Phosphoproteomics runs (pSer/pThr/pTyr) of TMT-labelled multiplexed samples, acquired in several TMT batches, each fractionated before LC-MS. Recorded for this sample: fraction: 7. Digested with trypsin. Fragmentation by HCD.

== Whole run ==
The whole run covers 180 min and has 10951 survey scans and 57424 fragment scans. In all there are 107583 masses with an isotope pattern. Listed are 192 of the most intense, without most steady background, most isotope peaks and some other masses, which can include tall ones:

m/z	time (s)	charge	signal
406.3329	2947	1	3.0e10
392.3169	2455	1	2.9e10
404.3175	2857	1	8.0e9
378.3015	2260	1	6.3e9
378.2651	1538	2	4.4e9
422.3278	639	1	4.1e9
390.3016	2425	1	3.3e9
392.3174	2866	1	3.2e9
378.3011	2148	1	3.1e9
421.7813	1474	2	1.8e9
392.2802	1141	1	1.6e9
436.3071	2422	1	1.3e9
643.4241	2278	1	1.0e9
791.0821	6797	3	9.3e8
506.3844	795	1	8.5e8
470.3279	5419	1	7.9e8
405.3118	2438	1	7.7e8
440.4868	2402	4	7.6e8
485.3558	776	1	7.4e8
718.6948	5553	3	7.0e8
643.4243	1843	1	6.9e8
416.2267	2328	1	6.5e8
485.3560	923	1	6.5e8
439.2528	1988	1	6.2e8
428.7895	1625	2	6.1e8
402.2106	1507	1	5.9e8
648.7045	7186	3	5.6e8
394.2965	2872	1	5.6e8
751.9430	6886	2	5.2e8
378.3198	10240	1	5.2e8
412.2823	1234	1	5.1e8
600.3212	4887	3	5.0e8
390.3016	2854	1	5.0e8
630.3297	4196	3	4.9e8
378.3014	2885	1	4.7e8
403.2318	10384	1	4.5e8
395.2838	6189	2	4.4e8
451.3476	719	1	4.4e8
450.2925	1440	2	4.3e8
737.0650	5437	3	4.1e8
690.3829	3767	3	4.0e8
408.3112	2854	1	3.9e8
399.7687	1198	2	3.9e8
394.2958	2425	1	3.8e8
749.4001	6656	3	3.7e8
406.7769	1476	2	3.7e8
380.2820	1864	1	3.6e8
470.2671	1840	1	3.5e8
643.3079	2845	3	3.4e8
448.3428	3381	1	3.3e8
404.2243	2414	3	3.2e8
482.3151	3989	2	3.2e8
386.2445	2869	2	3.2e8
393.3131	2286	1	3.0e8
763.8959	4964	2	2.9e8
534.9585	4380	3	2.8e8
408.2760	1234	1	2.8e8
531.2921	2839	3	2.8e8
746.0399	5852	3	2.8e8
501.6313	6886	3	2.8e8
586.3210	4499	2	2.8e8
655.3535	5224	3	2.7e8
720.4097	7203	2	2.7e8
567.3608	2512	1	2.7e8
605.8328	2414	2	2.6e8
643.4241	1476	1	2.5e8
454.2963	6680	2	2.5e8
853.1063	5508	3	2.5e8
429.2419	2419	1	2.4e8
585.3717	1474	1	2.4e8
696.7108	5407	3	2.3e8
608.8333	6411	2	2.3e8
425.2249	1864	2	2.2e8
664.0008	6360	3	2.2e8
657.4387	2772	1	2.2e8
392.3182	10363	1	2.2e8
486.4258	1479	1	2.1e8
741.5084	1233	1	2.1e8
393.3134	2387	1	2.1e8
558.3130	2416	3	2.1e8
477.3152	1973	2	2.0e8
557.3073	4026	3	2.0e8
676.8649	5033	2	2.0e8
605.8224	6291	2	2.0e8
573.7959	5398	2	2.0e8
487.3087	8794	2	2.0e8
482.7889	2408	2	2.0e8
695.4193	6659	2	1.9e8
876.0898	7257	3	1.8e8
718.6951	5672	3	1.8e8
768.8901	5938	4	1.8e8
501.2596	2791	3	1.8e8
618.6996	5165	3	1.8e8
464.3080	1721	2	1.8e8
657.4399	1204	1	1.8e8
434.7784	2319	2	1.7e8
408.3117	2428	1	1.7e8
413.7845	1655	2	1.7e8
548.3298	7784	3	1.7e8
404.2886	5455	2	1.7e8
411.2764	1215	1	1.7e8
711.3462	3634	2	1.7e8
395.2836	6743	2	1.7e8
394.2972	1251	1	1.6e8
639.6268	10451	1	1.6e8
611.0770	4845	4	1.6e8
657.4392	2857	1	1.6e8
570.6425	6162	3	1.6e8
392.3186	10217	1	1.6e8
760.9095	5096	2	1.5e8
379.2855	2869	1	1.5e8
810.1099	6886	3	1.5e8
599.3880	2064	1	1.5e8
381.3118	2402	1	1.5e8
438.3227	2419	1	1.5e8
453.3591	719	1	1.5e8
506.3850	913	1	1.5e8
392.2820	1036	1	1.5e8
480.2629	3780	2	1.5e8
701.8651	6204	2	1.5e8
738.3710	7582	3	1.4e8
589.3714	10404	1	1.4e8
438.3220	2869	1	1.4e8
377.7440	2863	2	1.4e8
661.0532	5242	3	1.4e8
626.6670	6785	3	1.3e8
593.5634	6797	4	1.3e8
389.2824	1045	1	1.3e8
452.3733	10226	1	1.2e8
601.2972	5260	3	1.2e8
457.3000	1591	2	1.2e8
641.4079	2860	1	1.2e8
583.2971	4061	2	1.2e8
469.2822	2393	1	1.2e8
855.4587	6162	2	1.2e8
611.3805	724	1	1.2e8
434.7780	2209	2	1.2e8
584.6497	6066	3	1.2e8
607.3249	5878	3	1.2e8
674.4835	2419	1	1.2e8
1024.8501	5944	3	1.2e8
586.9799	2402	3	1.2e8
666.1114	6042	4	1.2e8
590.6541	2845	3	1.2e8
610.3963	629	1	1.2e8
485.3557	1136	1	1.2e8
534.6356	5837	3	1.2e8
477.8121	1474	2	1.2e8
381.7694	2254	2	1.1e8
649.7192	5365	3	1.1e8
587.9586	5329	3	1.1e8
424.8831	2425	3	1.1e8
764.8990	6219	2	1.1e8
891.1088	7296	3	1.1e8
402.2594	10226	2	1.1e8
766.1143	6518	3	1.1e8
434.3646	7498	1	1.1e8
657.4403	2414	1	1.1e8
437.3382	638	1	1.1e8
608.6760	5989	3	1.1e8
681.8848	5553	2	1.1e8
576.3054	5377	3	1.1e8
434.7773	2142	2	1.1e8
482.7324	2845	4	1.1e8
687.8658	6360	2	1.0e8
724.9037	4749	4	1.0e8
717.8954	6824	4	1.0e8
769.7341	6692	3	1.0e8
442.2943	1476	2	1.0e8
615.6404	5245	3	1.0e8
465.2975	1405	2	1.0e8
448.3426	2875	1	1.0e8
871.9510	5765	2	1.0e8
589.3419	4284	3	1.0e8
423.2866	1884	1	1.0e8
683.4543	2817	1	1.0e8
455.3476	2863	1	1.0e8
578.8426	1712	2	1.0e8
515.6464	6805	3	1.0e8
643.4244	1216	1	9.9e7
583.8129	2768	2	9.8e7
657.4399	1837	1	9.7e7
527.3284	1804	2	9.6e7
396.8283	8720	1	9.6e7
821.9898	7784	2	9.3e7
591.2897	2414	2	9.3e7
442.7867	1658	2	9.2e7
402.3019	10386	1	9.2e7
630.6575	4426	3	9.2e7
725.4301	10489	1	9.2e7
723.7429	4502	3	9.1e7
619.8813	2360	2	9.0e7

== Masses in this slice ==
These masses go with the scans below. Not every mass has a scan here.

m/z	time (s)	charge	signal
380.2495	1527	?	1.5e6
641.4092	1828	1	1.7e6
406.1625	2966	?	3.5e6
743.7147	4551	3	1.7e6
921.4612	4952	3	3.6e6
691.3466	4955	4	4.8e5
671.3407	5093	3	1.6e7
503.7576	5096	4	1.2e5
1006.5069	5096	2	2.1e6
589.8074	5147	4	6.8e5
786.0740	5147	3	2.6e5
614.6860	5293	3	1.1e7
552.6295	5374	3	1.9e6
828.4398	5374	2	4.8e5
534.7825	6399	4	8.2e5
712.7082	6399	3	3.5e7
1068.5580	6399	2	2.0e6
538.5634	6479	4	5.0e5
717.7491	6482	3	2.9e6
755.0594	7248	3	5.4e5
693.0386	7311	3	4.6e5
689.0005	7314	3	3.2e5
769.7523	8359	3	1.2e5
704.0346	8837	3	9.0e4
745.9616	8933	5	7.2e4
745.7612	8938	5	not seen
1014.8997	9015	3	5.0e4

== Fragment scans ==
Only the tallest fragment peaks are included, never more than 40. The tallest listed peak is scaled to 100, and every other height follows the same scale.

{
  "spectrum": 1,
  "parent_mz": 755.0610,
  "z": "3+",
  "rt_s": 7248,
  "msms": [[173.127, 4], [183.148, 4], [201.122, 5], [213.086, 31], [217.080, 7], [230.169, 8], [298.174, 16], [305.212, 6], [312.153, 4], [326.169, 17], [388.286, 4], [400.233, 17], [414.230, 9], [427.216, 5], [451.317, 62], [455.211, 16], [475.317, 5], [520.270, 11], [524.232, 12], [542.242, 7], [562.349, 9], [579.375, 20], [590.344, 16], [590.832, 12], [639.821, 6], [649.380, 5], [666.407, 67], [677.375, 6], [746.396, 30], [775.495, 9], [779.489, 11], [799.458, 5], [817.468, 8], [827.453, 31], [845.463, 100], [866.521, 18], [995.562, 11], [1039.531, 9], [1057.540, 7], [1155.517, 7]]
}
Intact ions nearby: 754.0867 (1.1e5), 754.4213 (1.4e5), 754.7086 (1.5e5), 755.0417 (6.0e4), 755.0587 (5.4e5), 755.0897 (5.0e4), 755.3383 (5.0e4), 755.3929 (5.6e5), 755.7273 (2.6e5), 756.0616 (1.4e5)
Candidate: [+304.2071]-GIDSS[+79.9663]VPDIESLSQK[+304.2071]
Match confidence: good
Ions assigned: b6-H3PO4 at 845.46, y3 at 666.41, y1 at 451.32, internal-PD at 213.09, b5-H3PO4 at 746.40, y2 at 579.38, y5 at 866.52, internal-PDI at 326.17, internal-PDIE at 455.21, b3 at 590.34, y4 at 779.49, y6 at 995.56, a3 at 562.35, b8 at 1155.52, b8-H3PO4 at 1057.54, internal-ES at 217.08, internal-PDIES at 542.24, b4 at 677.38, tag ion at 305.21, b2 at 475.32, internal-SL at 201.12, y3-NH3 at 649.38, internal-VPD at 312.15, internal-SL-CO at 173.13

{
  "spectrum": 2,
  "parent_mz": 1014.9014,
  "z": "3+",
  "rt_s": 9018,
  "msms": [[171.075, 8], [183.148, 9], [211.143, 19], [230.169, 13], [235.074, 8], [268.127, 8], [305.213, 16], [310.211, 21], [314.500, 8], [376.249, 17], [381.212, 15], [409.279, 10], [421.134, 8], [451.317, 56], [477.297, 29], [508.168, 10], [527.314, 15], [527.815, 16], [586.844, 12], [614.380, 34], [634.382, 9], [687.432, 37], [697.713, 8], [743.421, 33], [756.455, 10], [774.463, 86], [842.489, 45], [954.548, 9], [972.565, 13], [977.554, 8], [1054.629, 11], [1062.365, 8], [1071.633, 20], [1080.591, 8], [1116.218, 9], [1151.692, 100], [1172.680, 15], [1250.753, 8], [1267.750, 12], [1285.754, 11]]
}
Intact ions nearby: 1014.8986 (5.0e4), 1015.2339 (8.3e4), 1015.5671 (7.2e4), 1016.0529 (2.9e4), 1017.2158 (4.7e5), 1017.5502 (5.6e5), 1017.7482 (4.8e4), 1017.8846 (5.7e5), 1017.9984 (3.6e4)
Candidate: [+304.2071]-ATPLSPTVTLSM[+15.9949]SADVPLVVEYK[+304.2071]
Match confidence: firm
Ions assigned: y7 at 1151.69, b5 at 774.46, y1 at 451.32, y4 at 842.49, b4 at 687.43, y2 at 614.38, y3 at 743.42, b2 at 477.30, internal-VPL at 310.21, b8 at 1071.63, internal-PL at 211.14, b1 at 376.25, tag ion at 305.21, b9 at 1172.68, b7 at 972.57, b10-H2O at 1267.75, b10 at 1285.75, b5-H2O at 756.46, internal-VPLV at 409.28, b7-H2O at 954.55, internal-PL-CO at 183.15, y8 at 1250.75, internal-M[+15.9949]SAD at 421.13, internal-SM[+15.9949] at 235.07

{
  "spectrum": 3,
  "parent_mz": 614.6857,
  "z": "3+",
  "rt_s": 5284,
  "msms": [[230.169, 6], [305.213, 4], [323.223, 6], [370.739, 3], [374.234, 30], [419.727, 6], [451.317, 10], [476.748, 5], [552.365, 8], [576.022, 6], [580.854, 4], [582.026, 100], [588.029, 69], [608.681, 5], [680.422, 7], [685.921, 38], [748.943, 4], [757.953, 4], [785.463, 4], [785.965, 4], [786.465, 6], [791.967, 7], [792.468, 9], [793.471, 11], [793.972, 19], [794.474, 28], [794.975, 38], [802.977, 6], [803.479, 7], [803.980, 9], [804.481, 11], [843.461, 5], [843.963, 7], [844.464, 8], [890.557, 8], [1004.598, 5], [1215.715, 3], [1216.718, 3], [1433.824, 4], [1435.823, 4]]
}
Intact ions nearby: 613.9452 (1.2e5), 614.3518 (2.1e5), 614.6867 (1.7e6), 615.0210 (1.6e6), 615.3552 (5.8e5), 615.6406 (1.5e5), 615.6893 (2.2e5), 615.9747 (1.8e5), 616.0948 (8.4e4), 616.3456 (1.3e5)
Candidate: [+304.2071]-S[+79.9663]PLRNPLQTK[+304.2071]
Match confidence: firm
Ions assigned: precursor-H3PO4+++ at 582.03, y9++ at 685.92, y1 at 451.32, y5 at 890.56, y2 at 552.37, y3 at 680.42, b4++ at 419.73, y6 at 1004.60, precursor-H2O+++ at 608.68, b5++ at 476.75, tag ion at 305.21, y7++ at 580.85, b4-H3PO4++ at 370.74

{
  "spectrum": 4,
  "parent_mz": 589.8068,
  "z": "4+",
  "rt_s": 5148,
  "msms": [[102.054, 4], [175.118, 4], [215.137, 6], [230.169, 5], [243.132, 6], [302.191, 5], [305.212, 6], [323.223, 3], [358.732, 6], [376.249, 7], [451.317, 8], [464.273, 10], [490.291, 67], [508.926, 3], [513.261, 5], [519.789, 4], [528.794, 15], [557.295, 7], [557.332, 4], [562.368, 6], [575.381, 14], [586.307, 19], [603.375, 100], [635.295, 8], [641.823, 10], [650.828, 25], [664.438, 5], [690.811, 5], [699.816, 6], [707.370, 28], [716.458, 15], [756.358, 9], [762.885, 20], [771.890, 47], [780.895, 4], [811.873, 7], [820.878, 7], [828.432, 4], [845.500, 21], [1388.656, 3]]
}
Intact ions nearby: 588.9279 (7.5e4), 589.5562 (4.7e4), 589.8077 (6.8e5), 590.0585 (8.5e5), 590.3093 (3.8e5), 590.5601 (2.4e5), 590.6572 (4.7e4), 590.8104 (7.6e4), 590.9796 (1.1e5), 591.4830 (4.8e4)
Candidate: [+304.2071]-ANLIELEDEGHS[+79.9663]GK[+304.2071]R
Match confidence: good
Ions assigned: b3 at 603.38, b2 at 490.29, y11-H3PO4++ at 771.89, y10-H3PO4++ at 707.37, y9-H3PO4++ at 650.83, b5 at 845.50, y8-H3PO4++ at 586.31, y7-H3PO4++ at 528.79, b4 at 716.46, a3 at 575.38, y6-H3PO4++ at 464.27, y10++ at 756.36, y8++ at 635.30, y11++ at 820.88, b1 at 376.25, y11-H2O++ at 811.87, y9++ at 699.82, internal-IE-CO at 215.14, internal-IE at 243.13, tag ion at 305.21, y9-H2O++ at 690.81, y6++ at 513.26, y3 at 664.44, y12-H3PO4++ at 828.43, Imm-E at 102.05, y1 at 175.12

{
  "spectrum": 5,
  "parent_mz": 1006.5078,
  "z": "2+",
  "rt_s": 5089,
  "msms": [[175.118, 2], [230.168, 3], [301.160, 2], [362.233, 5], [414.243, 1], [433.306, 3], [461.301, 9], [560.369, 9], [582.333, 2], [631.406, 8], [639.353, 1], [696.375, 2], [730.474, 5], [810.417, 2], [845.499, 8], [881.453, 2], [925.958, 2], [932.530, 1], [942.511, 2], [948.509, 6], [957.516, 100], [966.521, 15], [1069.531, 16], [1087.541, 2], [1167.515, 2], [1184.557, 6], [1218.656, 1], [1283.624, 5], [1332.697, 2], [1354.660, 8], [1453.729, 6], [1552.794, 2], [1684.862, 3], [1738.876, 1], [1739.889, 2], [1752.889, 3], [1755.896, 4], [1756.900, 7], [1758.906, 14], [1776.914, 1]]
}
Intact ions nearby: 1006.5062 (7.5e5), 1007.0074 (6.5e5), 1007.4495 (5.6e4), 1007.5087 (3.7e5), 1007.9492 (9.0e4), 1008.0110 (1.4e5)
Candidate: [+304.2071]-GVVAVDSTANGGPALGS[+79.9663]R
Match confidence: good
Ions assigned: precursor-H3PO4++ at 957.52, y12-H3PO4 at 1069.53, b2 at 461.30, b3 at 560.37, b4 at 631.41, y15-H3PO4 at 1354.66, b6 at 845.50, y13-H3PO4 at 1184.56, y16-H3PO4 at 1453.73, b1 at 362.23, b5 at 730.47, y14-H3PO4 at 1283.62, a2 at 433.31, y1 at 175.12, y6-H3PO4 at 582.33, b12 at 1332.70, y8-H3PO4 at 696.38, y10-H3PO4 at 881.45, y3-H3PO4 at 301.16, y9-H3PO4 at 810.42, y12 at 1167.52, y17-H3PO4 at 1552.79, y4-H3PO4 at 414.24, y7-H3PO4 at 639.35, b7 at 932.53, b10 at 1218.66

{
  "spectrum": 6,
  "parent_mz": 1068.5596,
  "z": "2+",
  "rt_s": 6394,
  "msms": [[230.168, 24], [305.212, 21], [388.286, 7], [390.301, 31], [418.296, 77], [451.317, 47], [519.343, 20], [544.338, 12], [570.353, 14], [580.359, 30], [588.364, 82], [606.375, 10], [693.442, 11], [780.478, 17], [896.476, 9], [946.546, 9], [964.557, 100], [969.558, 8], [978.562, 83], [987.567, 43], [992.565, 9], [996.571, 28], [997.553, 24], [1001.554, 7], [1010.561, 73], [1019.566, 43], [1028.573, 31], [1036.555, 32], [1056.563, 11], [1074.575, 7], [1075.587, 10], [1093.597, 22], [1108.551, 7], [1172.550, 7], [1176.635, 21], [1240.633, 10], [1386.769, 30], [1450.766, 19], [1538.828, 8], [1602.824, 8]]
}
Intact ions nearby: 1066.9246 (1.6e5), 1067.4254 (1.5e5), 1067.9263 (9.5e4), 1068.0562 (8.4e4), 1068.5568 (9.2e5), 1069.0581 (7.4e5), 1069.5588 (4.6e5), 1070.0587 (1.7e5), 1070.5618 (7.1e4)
Candidate: [+304.2071]-ITS[+79.9663]PLM[+15.9949]EPSSIEK[+304.2071]
Match confidence: firm
Ions assigned: y6 at 964.56, b3-H3PO4 at 588.36, b1 at 418.30, y1 at 451.32, precursor-H3PO4++ at 1019.57, precursor-CH4SO++ at 1036.56, a1 at 390.30, y10-CH4SO at 1386.77, y2 at 580.36, y7 at 1093.60, y8-CH4SO at 1176.64, tag ion at 305.21, b2 at 519.34, y10 at 1450.77, y4 at 780.48, y3 at 693.44, y8 at 1240.63, y7-H2O at 1075.59, b5 at 896.48, y6-H2O at 946.55, b7-CH4SO at 1108.55, b7 at 1172.55, b7-H3PO4 at 1074.58

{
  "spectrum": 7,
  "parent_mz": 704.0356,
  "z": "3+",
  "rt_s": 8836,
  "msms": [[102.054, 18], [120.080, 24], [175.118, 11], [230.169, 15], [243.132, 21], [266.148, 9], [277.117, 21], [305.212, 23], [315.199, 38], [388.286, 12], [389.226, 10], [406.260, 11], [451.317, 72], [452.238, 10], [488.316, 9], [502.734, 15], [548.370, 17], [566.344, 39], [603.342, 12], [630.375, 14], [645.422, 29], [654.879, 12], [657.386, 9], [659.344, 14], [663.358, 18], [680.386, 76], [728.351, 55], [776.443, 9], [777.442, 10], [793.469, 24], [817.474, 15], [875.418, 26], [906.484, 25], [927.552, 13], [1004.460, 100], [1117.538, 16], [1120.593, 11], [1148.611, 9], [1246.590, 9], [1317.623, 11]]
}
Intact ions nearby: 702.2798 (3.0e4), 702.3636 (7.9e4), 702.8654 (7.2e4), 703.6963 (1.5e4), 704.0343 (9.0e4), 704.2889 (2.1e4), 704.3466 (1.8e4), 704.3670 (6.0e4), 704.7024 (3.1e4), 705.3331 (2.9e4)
Candidate: [+304.2071]-T[+79.9663]LEFELEALNDK[+304.2071]
Match confidence: tentative
Ions assigned: b5 at 1004.46, y3 at 680.39, y1 at 451.32, b3 at 728.35, y2 at 566.34, b4 at 875.42, b5-H3PO4 at 906.48, y4 at 793.47, Imm-F at 120.08, tag ion at 305.21, internal-EF at 277.12, internal-LE at 243.13, Imm-E at 102.05, y3-NH3 at 663.36, b6 at 1117.54, b3-H3PO4 at 630.38, b8 at 1317.62, b4-H3PO4 at 777.44, b7 at 1246.59, y4-NH3 at 776.44, b7-H3PO4 at 1148.61

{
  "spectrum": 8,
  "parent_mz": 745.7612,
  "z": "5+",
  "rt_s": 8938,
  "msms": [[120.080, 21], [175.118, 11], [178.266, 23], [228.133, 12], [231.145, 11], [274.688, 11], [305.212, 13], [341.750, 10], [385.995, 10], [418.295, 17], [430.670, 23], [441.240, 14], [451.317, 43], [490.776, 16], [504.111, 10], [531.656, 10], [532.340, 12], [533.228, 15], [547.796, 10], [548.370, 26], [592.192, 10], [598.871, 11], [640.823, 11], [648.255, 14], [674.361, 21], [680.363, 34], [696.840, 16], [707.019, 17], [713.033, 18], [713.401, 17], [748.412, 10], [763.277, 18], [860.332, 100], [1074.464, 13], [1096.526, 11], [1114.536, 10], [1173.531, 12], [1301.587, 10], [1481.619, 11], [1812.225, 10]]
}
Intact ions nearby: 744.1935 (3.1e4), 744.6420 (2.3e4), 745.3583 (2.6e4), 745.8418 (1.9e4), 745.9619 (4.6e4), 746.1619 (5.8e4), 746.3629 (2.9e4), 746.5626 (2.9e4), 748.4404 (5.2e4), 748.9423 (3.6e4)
Candidate: [+304.2071]-INSS[+79.9663]PNVNTTASGVEDLNIIQVTIPDDDNER
Match confidence: fair
Could also be: [+304.2071]-INS[+79.9663]SPNVNTTASGVEDLNIIQVTIPDDDNER (speculative)
Ions assigned (best match): y7 at 860.33, y7++ at 430.67, y6 at 763.28, b1 at 418.30, y4 at 533.23, y5 at 648.26, y9 at 1074.46, tag ion at 305.21, y10 at 1173.53, b2 at 532.34, b7 at 1096.53, y1 at 175.12, y11 at 1301.59

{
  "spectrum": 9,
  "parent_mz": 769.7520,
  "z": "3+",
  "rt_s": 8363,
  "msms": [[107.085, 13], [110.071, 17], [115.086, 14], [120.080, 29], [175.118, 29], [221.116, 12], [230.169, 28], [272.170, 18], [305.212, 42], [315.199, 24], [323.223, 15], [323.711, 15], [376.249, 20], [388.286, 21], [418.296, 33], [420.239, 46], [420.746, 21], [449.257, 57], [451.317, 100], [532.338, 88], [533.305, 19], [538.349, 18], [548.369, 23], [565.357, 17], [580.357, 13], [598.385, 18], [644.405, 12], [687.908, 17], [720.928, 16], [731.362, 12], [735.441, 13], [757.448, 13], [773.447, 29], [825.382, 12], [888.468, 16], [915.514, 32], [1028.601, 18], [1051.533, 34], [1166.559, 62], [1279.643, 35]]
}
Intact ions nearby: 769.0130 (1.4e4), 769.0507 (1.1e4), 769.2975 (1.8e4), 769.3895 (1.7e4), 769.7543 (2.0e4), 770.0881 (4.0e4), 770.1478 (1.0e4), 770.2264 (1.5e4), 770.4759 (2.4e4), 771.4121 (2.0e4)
Candidate: [+304.2071]-LNPQTGLIDYDQ[+0.9840]LALTAR
Match confidence: firm
Ions assigned: b2 at 532.34, y10 at 1166.56, tag ion at 305.21, y11 at 1279.64, y9 at 1051.53, b1 at 418.30, b6 at 915.51, y7 at 773.45, y1 at 175.12, b7 at 1028.60, y8 at 888.47, b4 at 757.45, y6 at 644.41

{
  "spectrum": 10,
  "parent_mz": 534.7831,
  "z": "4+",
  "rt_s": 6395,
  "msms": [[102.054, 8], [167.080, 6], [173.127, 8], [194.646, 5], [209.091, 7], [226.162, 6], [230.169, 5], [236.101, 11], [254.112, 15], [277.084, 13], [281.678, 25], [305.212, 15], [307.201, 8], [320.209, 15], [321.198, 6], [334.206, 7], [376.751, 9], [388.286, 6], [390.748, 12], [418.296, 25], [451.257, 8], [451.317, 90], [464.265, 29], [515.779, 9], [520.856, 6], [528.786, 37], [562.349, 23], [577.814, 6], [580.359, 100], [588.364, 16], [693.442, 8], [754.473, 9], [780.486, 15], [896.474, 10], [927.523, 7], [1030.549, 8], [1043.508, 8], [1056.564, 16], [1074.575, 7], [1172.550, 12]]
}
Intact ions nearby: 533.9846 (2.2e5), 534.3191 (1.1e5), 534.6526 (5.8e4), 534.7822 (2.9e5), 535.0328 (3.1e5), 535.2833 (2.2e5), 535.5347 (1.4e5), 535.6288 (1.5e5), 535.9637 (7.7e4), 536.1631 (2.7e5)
The same neutral mass as scan 6, at another charge and at about the same time. The peaks in common include that scan's b1, b5, b7, y1, y2 and y3.
Candidate: [+304.2071]-ITS[+79.9663]PLM[+15.9949]EPSSIEK[+304.2071]
Match confidence: good
Could also be: [+304.2071]-IT[+79.9663]SPLM[+15.9949]EPSSIEK[+304.2071] (speculative)
Ions assigned (best match): y2 at 580.36, y1 at 451.32, y2-H2O++ at 281.68, b1 at 418.30, y2-H2O at 562.35, b3-H3PO4 at 588.36, tag ion at 305.21, internal-M[+15.9949]E at 277.08, b7 at 1172.55, b5 at 896.47, Imm-E at 102.05, y3 at 693.44, b6 at 1043.51, b7-H3PO4 at 1074.58, y1++ at 226.16

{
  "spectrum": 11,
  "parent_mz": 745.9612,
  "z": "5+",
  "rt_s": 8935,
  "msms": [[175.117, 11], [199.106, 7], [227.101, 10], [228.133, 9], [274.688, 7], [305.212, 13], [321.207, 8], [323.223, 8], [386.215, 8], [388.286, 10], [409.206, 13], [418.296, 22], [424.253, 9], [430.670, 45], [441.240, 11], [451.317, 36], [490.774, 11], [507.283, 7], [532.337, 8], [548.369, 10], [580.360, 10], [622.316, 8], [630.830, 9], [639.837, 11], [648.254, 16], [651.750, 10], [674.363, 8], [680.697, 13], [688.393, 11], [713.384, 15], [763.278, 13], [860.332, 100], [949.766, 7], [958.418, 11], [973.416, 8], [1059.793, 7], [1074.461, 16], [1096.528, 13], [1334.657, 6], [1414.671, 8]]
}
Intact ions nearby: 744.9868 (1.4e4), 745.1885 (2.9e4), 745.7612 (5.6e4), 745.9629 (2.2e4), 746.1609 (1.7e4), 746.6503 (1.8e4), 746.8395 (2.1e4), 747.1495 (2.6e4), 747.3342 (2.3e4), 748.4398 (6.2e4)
Candidate: [+304.2071]-INSS[+79.9663]PNVNTTASGVEDLNIIQVTIPDDDNER with an M+1 precursor
Match confidence: fair
Could also be: [+304.2071]-INS[+79.9663]SPNVNTTASGVEDLNIIQVTIPDDDNER with an M+1 precursor (speculative)
Ions assigned (best match): y7 at 860.33, y7++ at 430.67, b1 at 418.30, y9 at 1074.46, y5 at 648.25, tag ion at 305.21, y6 at 763.28, b7 at 1096.53, b4-H3PO4 at 688.39, y1 at 175.12, internal-LN at 228.13, b2 at 532.34, y8 at 973.42, y12 at 1414.67

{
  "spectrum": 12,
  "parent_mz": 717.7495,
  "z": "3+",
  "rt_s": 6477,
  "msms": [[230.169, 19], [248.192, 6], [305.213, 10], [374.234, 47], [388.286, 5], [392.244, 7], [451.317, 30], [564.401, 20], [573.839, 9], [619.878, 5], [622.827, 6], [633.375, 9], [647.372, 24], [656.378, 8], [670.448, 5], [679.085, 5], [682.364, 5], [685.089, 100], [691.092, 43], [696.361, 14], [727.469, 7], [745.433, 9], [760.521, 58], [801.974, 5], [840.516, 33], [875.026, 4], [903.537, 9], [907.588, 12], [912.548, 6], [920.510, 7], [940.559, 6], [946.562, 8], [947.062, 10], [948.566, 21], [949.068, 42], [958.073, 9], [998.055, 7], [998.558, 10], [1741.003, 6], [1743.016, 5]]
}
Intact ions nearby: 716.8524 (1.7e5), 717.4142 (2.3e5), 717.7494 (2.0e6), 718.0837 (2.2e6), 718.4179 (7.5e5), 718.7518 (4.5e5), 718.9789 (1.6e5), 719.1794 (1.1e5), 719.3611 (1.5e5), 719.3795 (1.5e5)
Candidate: [+304.2071]-S[+79.9663]PENK[+304.2071]FPVIK[+304.2071]
Match confidence: firm
Ions assigned: precursor-H3PO4+++ at 685.09, y4 at 760.52, y9++ at 840.52, y1 at 451.32, b6-H3PO4++ at 647.37, y2 at 564.40, b6++ at 696.36, y5 at 907.59, tag ion at 305.21, b5-H3PO4++ at 573.84, b8-H3PO4++ at 745.43, internal-PENK[+304.2071]F at 920.51, y7++ at 727.47, b5++ at 622.83, b9-H3PO4++ at 801.97, y6++ at 670.45

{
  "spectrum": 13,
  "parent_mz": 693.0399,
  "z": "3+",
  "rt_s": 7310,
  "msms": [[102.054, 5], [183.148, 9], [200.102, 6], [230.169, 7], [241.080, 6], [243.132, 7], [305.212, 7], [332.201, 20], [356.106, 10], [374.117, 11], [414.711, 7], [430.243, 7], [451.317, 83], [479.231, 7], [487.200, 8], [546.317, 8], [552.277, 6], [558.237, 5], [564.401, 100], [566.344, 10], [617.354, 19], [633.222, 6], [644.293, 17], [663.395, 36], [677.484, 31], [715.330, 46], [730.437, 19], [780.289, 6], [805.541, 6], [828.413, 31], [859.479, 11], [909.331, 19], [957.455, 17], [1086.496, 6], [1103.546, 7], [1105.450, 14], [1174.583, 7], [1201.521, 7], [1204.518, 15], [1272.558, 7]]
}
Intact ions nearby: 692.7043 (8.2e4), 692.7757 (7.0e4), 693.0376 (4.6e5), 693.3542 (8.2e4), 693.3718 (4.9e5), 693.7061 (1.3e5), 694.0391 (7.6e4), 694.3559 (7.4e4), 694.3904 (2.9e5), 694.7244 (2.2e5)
Candidate: [+304.2071]-S[+79.9663]TAALEEDAQILK[+304.2071]
Match confidence: fair
Could also be: [+304.2071]-ST[+79.9663]AALEEDAQILK[+304.2071] (speculative)
Ions assigned (best match): y2 at 564.40, y1 at 451.32, b4 at 715.33, y3 at 677.48, b5 at 828.41, b4-H3PO4 at 617.35, b5-H3PO4 at 730.44, b6 at 957.46, b3 at 644.29, b6-H3PO4 at 859.48, internal-EED at 374.12, internal-EED-H2O at 356.11, internal-LEED at 487.20, b3-H3PO4 at 546.32, tag ion at 305.21, internal-LE at 243.13, b9-H3PO4 at 1174.58, b8 at 1201.52, b8-H3PO4 at 1103.55, b9 at 1272.56, b7 at 1086.50, y4 at 805.54, internal-AQ at 200.10, Imm-E at 102.05

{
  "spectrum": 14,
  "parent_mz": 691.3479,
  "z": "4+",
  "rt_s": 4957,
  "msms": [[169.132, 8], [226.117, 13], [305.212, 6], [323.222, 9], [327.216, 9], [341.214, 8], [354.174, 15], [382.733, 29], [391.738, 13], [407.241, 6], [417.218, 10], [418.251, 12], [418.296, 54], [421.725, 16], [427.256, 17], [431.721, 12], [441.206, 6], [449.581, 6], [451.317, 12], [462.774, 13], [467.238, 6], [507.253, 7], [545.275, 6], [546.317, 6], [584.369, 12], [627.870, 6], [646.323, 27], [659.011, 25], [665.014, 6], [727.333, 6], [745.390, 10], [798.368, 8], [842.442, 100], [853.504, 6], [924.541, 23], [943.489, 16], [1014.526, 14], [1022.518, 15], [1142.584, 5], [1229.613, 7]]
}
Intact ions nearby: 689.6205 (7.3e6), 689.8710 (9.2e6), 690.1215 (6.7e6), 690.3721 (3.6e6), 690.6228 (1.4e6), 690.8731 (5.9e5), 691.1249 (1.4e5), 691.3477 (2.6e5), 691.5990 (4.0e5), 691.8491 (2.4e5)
Candidate: [+304.2071]-LPS[+79.9663]PTAAPQQSASQATPVTQGQGR
Match confidence: firm
Ions assigned: y8 at 842.44, b1 at 418.30, y6 at 646.32, b7-H3PO4 at 924.54, y9 at 943.49, y8++ at 421.73, b7 at 1022.52, internal-PQQ at 354.17, y10 at 1014.53, internal-PQ at 226.12, b3-H3PO4 at 584.37, y4 at 417.22, y7 at 745.39, y12 at 1229.61, y5 at 545.28, b6-H3PO4 at 853.50, internal-PQQS at 441.21, tag ion at 305.21, y11 at 1142.58

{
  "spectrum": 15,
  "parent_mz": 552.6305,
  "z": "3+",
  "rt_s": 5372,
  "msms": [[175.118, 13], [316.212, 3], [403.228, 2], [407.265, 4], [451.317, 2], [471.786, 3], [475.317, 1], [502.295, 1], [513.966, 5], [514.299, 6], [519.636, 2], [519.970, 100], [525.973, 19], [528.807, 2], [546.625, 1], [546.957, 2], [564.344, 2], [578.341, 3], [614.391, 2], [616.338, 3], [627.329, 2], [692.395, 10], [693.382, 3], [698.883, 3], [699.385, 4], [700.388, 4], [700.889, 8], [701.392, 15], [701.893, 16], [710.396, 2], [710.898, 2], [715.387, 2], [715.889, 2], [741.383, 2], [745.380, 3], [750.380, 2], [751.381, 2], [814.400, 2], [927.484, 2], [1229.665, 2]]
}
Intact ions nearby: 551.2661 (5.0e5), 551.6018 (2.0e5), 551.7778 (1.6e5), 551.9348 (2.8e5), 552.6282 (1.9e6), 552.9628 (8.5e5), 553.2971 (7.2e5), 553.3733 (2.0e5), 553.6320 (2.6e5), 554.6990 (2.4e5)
Candidate: [+304.2071]-GIRLS[+79.9663]ENVIDR
Match confidence: firm
Ions assigned: precursor-H3PO4+++ at 519.97, y1 at 175.12, b10-H3PO4++ at 692.40, b5-H3PO4++ at 407.27, b3++ at 316.21, y6 at 745.38, y5 at 616.34, b8-H3PO4++ at 578.34, b6-H3PO4++ at 471.79, b7-H3PO4++ at 528.81, y7-H3PO4 at 814.40, b10++ at 741.38, y8-H3PO4 at 927.48, y3 at 403.23, b3-NH3 at 614.39, precursor-NH3+++ at 546.96, b8++ at 627.33, b2 at 475.32, precursor-H2O+++ at 546.63, y4 at 502.30

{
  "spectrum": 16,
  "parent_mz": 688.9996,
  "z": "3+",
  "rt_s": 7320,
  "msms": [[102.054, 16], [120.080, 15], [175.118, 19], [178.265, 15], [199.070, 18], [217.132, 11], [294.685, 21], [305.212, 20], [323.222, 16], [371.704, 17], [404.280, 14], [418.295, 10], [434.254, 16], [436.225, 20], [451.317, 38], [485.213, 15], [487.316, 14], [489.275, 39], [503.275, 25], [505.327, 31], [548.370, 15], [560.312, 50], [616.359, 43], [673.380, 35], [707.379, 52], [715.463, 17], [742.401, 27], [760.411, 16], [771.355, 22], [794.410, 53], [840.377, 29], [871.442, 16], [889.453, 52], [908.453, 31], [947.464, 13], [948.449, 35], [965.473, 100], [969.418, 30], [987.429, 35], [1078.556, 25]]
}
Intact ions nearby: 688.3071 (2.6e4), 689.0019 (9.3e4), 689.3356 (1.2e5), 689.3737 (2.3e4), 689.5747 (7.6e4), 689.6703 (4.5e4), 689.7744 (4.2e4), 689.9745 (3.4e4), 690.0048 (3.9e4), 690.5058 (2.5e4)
Candidate: [+304.2071]-ES[+79.9663]IGSELGNSFASNIR
Match confidence: firm
Ions assigned: y9 at 965.47, y7 at 794.41, y6 at 707.38, b6-H3PO4 at 889.45, y5 at 560.31, b3-H3PO4 at 616.36, y4 at 489.28, y9-NH3 at 948.45, b6 at 987.43, b4-H3PO4 at 673.38, y8 at 908.45, b6-H2O at 969.42, b5-H2O at 840.38, b2-H3PO4 at 503.28, y10 at 1078.56, b4 at 771.36, tag ion at 305.21, y1 at 175.12, Imm-E at 102.05, b1 at 434.25, b5-H3PO4 at 760.41, Imm-F at 120.08, y9-H2O at 947.46

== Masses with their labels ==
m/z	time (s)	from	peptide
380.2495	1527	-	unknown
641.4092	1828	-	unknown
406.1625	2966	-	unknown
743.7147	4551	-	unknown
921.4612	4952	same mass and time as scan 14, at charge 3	[+304.2071]-LPS[+79.9663]PTAAPQQSASQATPVTQGQGR
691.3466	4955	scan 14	[+304.2071]-LPS[+79.9663]PTAAPQQSASQATPVTQGQGR
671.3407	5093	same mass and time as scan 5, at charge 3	[+304.2071]-GVVAVDSTANGGPALGS[+79.9663]R
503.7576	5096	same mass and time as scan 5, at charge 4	[+304.2071]-GVVAVDSTANGGPALGS[+79.9663]R
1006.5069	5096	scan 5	[+304.2071]-GVVAVDSTANGGPALGS[+79.9663]R
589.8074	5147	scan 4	[+304.2071]-ANLIELEDEGHS[+79.9663]GK[+304.2071]R
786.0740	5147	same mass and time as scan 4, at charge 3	[+304.2071]-ANLIELEDEGHS[+79.9663]GK[+304.2071]R
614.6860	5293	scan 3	[+304.2071]-S[+79.9663]PLRNPLQTK[+304.2071]
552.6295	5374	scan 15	[+304.2071]-GIRLS[+79.9663]ENVIDR
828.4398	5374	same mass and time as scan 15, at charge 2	[+304.2071]-GIRLS[+79.9663]ENVIDR
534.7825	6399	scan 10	[+304.2071]-ITS[+79.9663]PLM[+15.9949]EPSSIEK[+304.2071] (site uncertain)
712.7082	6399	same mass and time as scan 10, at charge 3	[+304.2071]-ITS[+79.9663]PLM[+15.9949]EPSSIEK[+304.2071] (site uncertain)
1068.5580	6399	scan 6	[+304.2071]-ITS[+79.9663]PLM[+15.9949]EPSSIEK[+304.2071]
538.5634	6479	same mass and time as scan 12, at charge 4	[+304.2071]-S[+79.9663]PENK[+304.2071]FPVIK[+304.2071]
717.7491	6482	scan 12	[+304.2071]-S[+79.9663]PENK[+304.2071]FPVIK[+304.2071]
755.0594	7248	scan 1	[+304.2071]-GIDSS[+79.9663]VPDIESLSQK[+304.2071]
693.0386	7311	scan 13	[+304.2071]-S[+79.9663]TAALEEDAQILK[+304.2071] (site uncertain)
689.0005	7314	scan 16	[+304.2071]-ES[+79.9663]IGSELGNSFASNIR
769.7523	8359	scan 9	[+304.2071]-LNPQTGLIDYDQ[+0.9840]LALTAR
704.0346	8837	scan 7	[+304.2071]-T[+79.9663]LEFELEALNDK[+304.2071] (only a guess)
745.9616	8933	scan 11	[+304.2071]-INSS[+79.9663]PNVNTTASGVEDLNIIQVTIPDDDNER with an M+1 precursor (site uncertain)
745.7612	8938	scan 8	[+304.2071]-INSS[+79.9663]PNVNTTASGVEDLNIIQVTIPDDDNER (site uncertain)
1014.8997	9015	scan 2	[+304.2071]-ATPLSPTVTLSM[+15.9949]SADVPLVVEYK[+304.2071]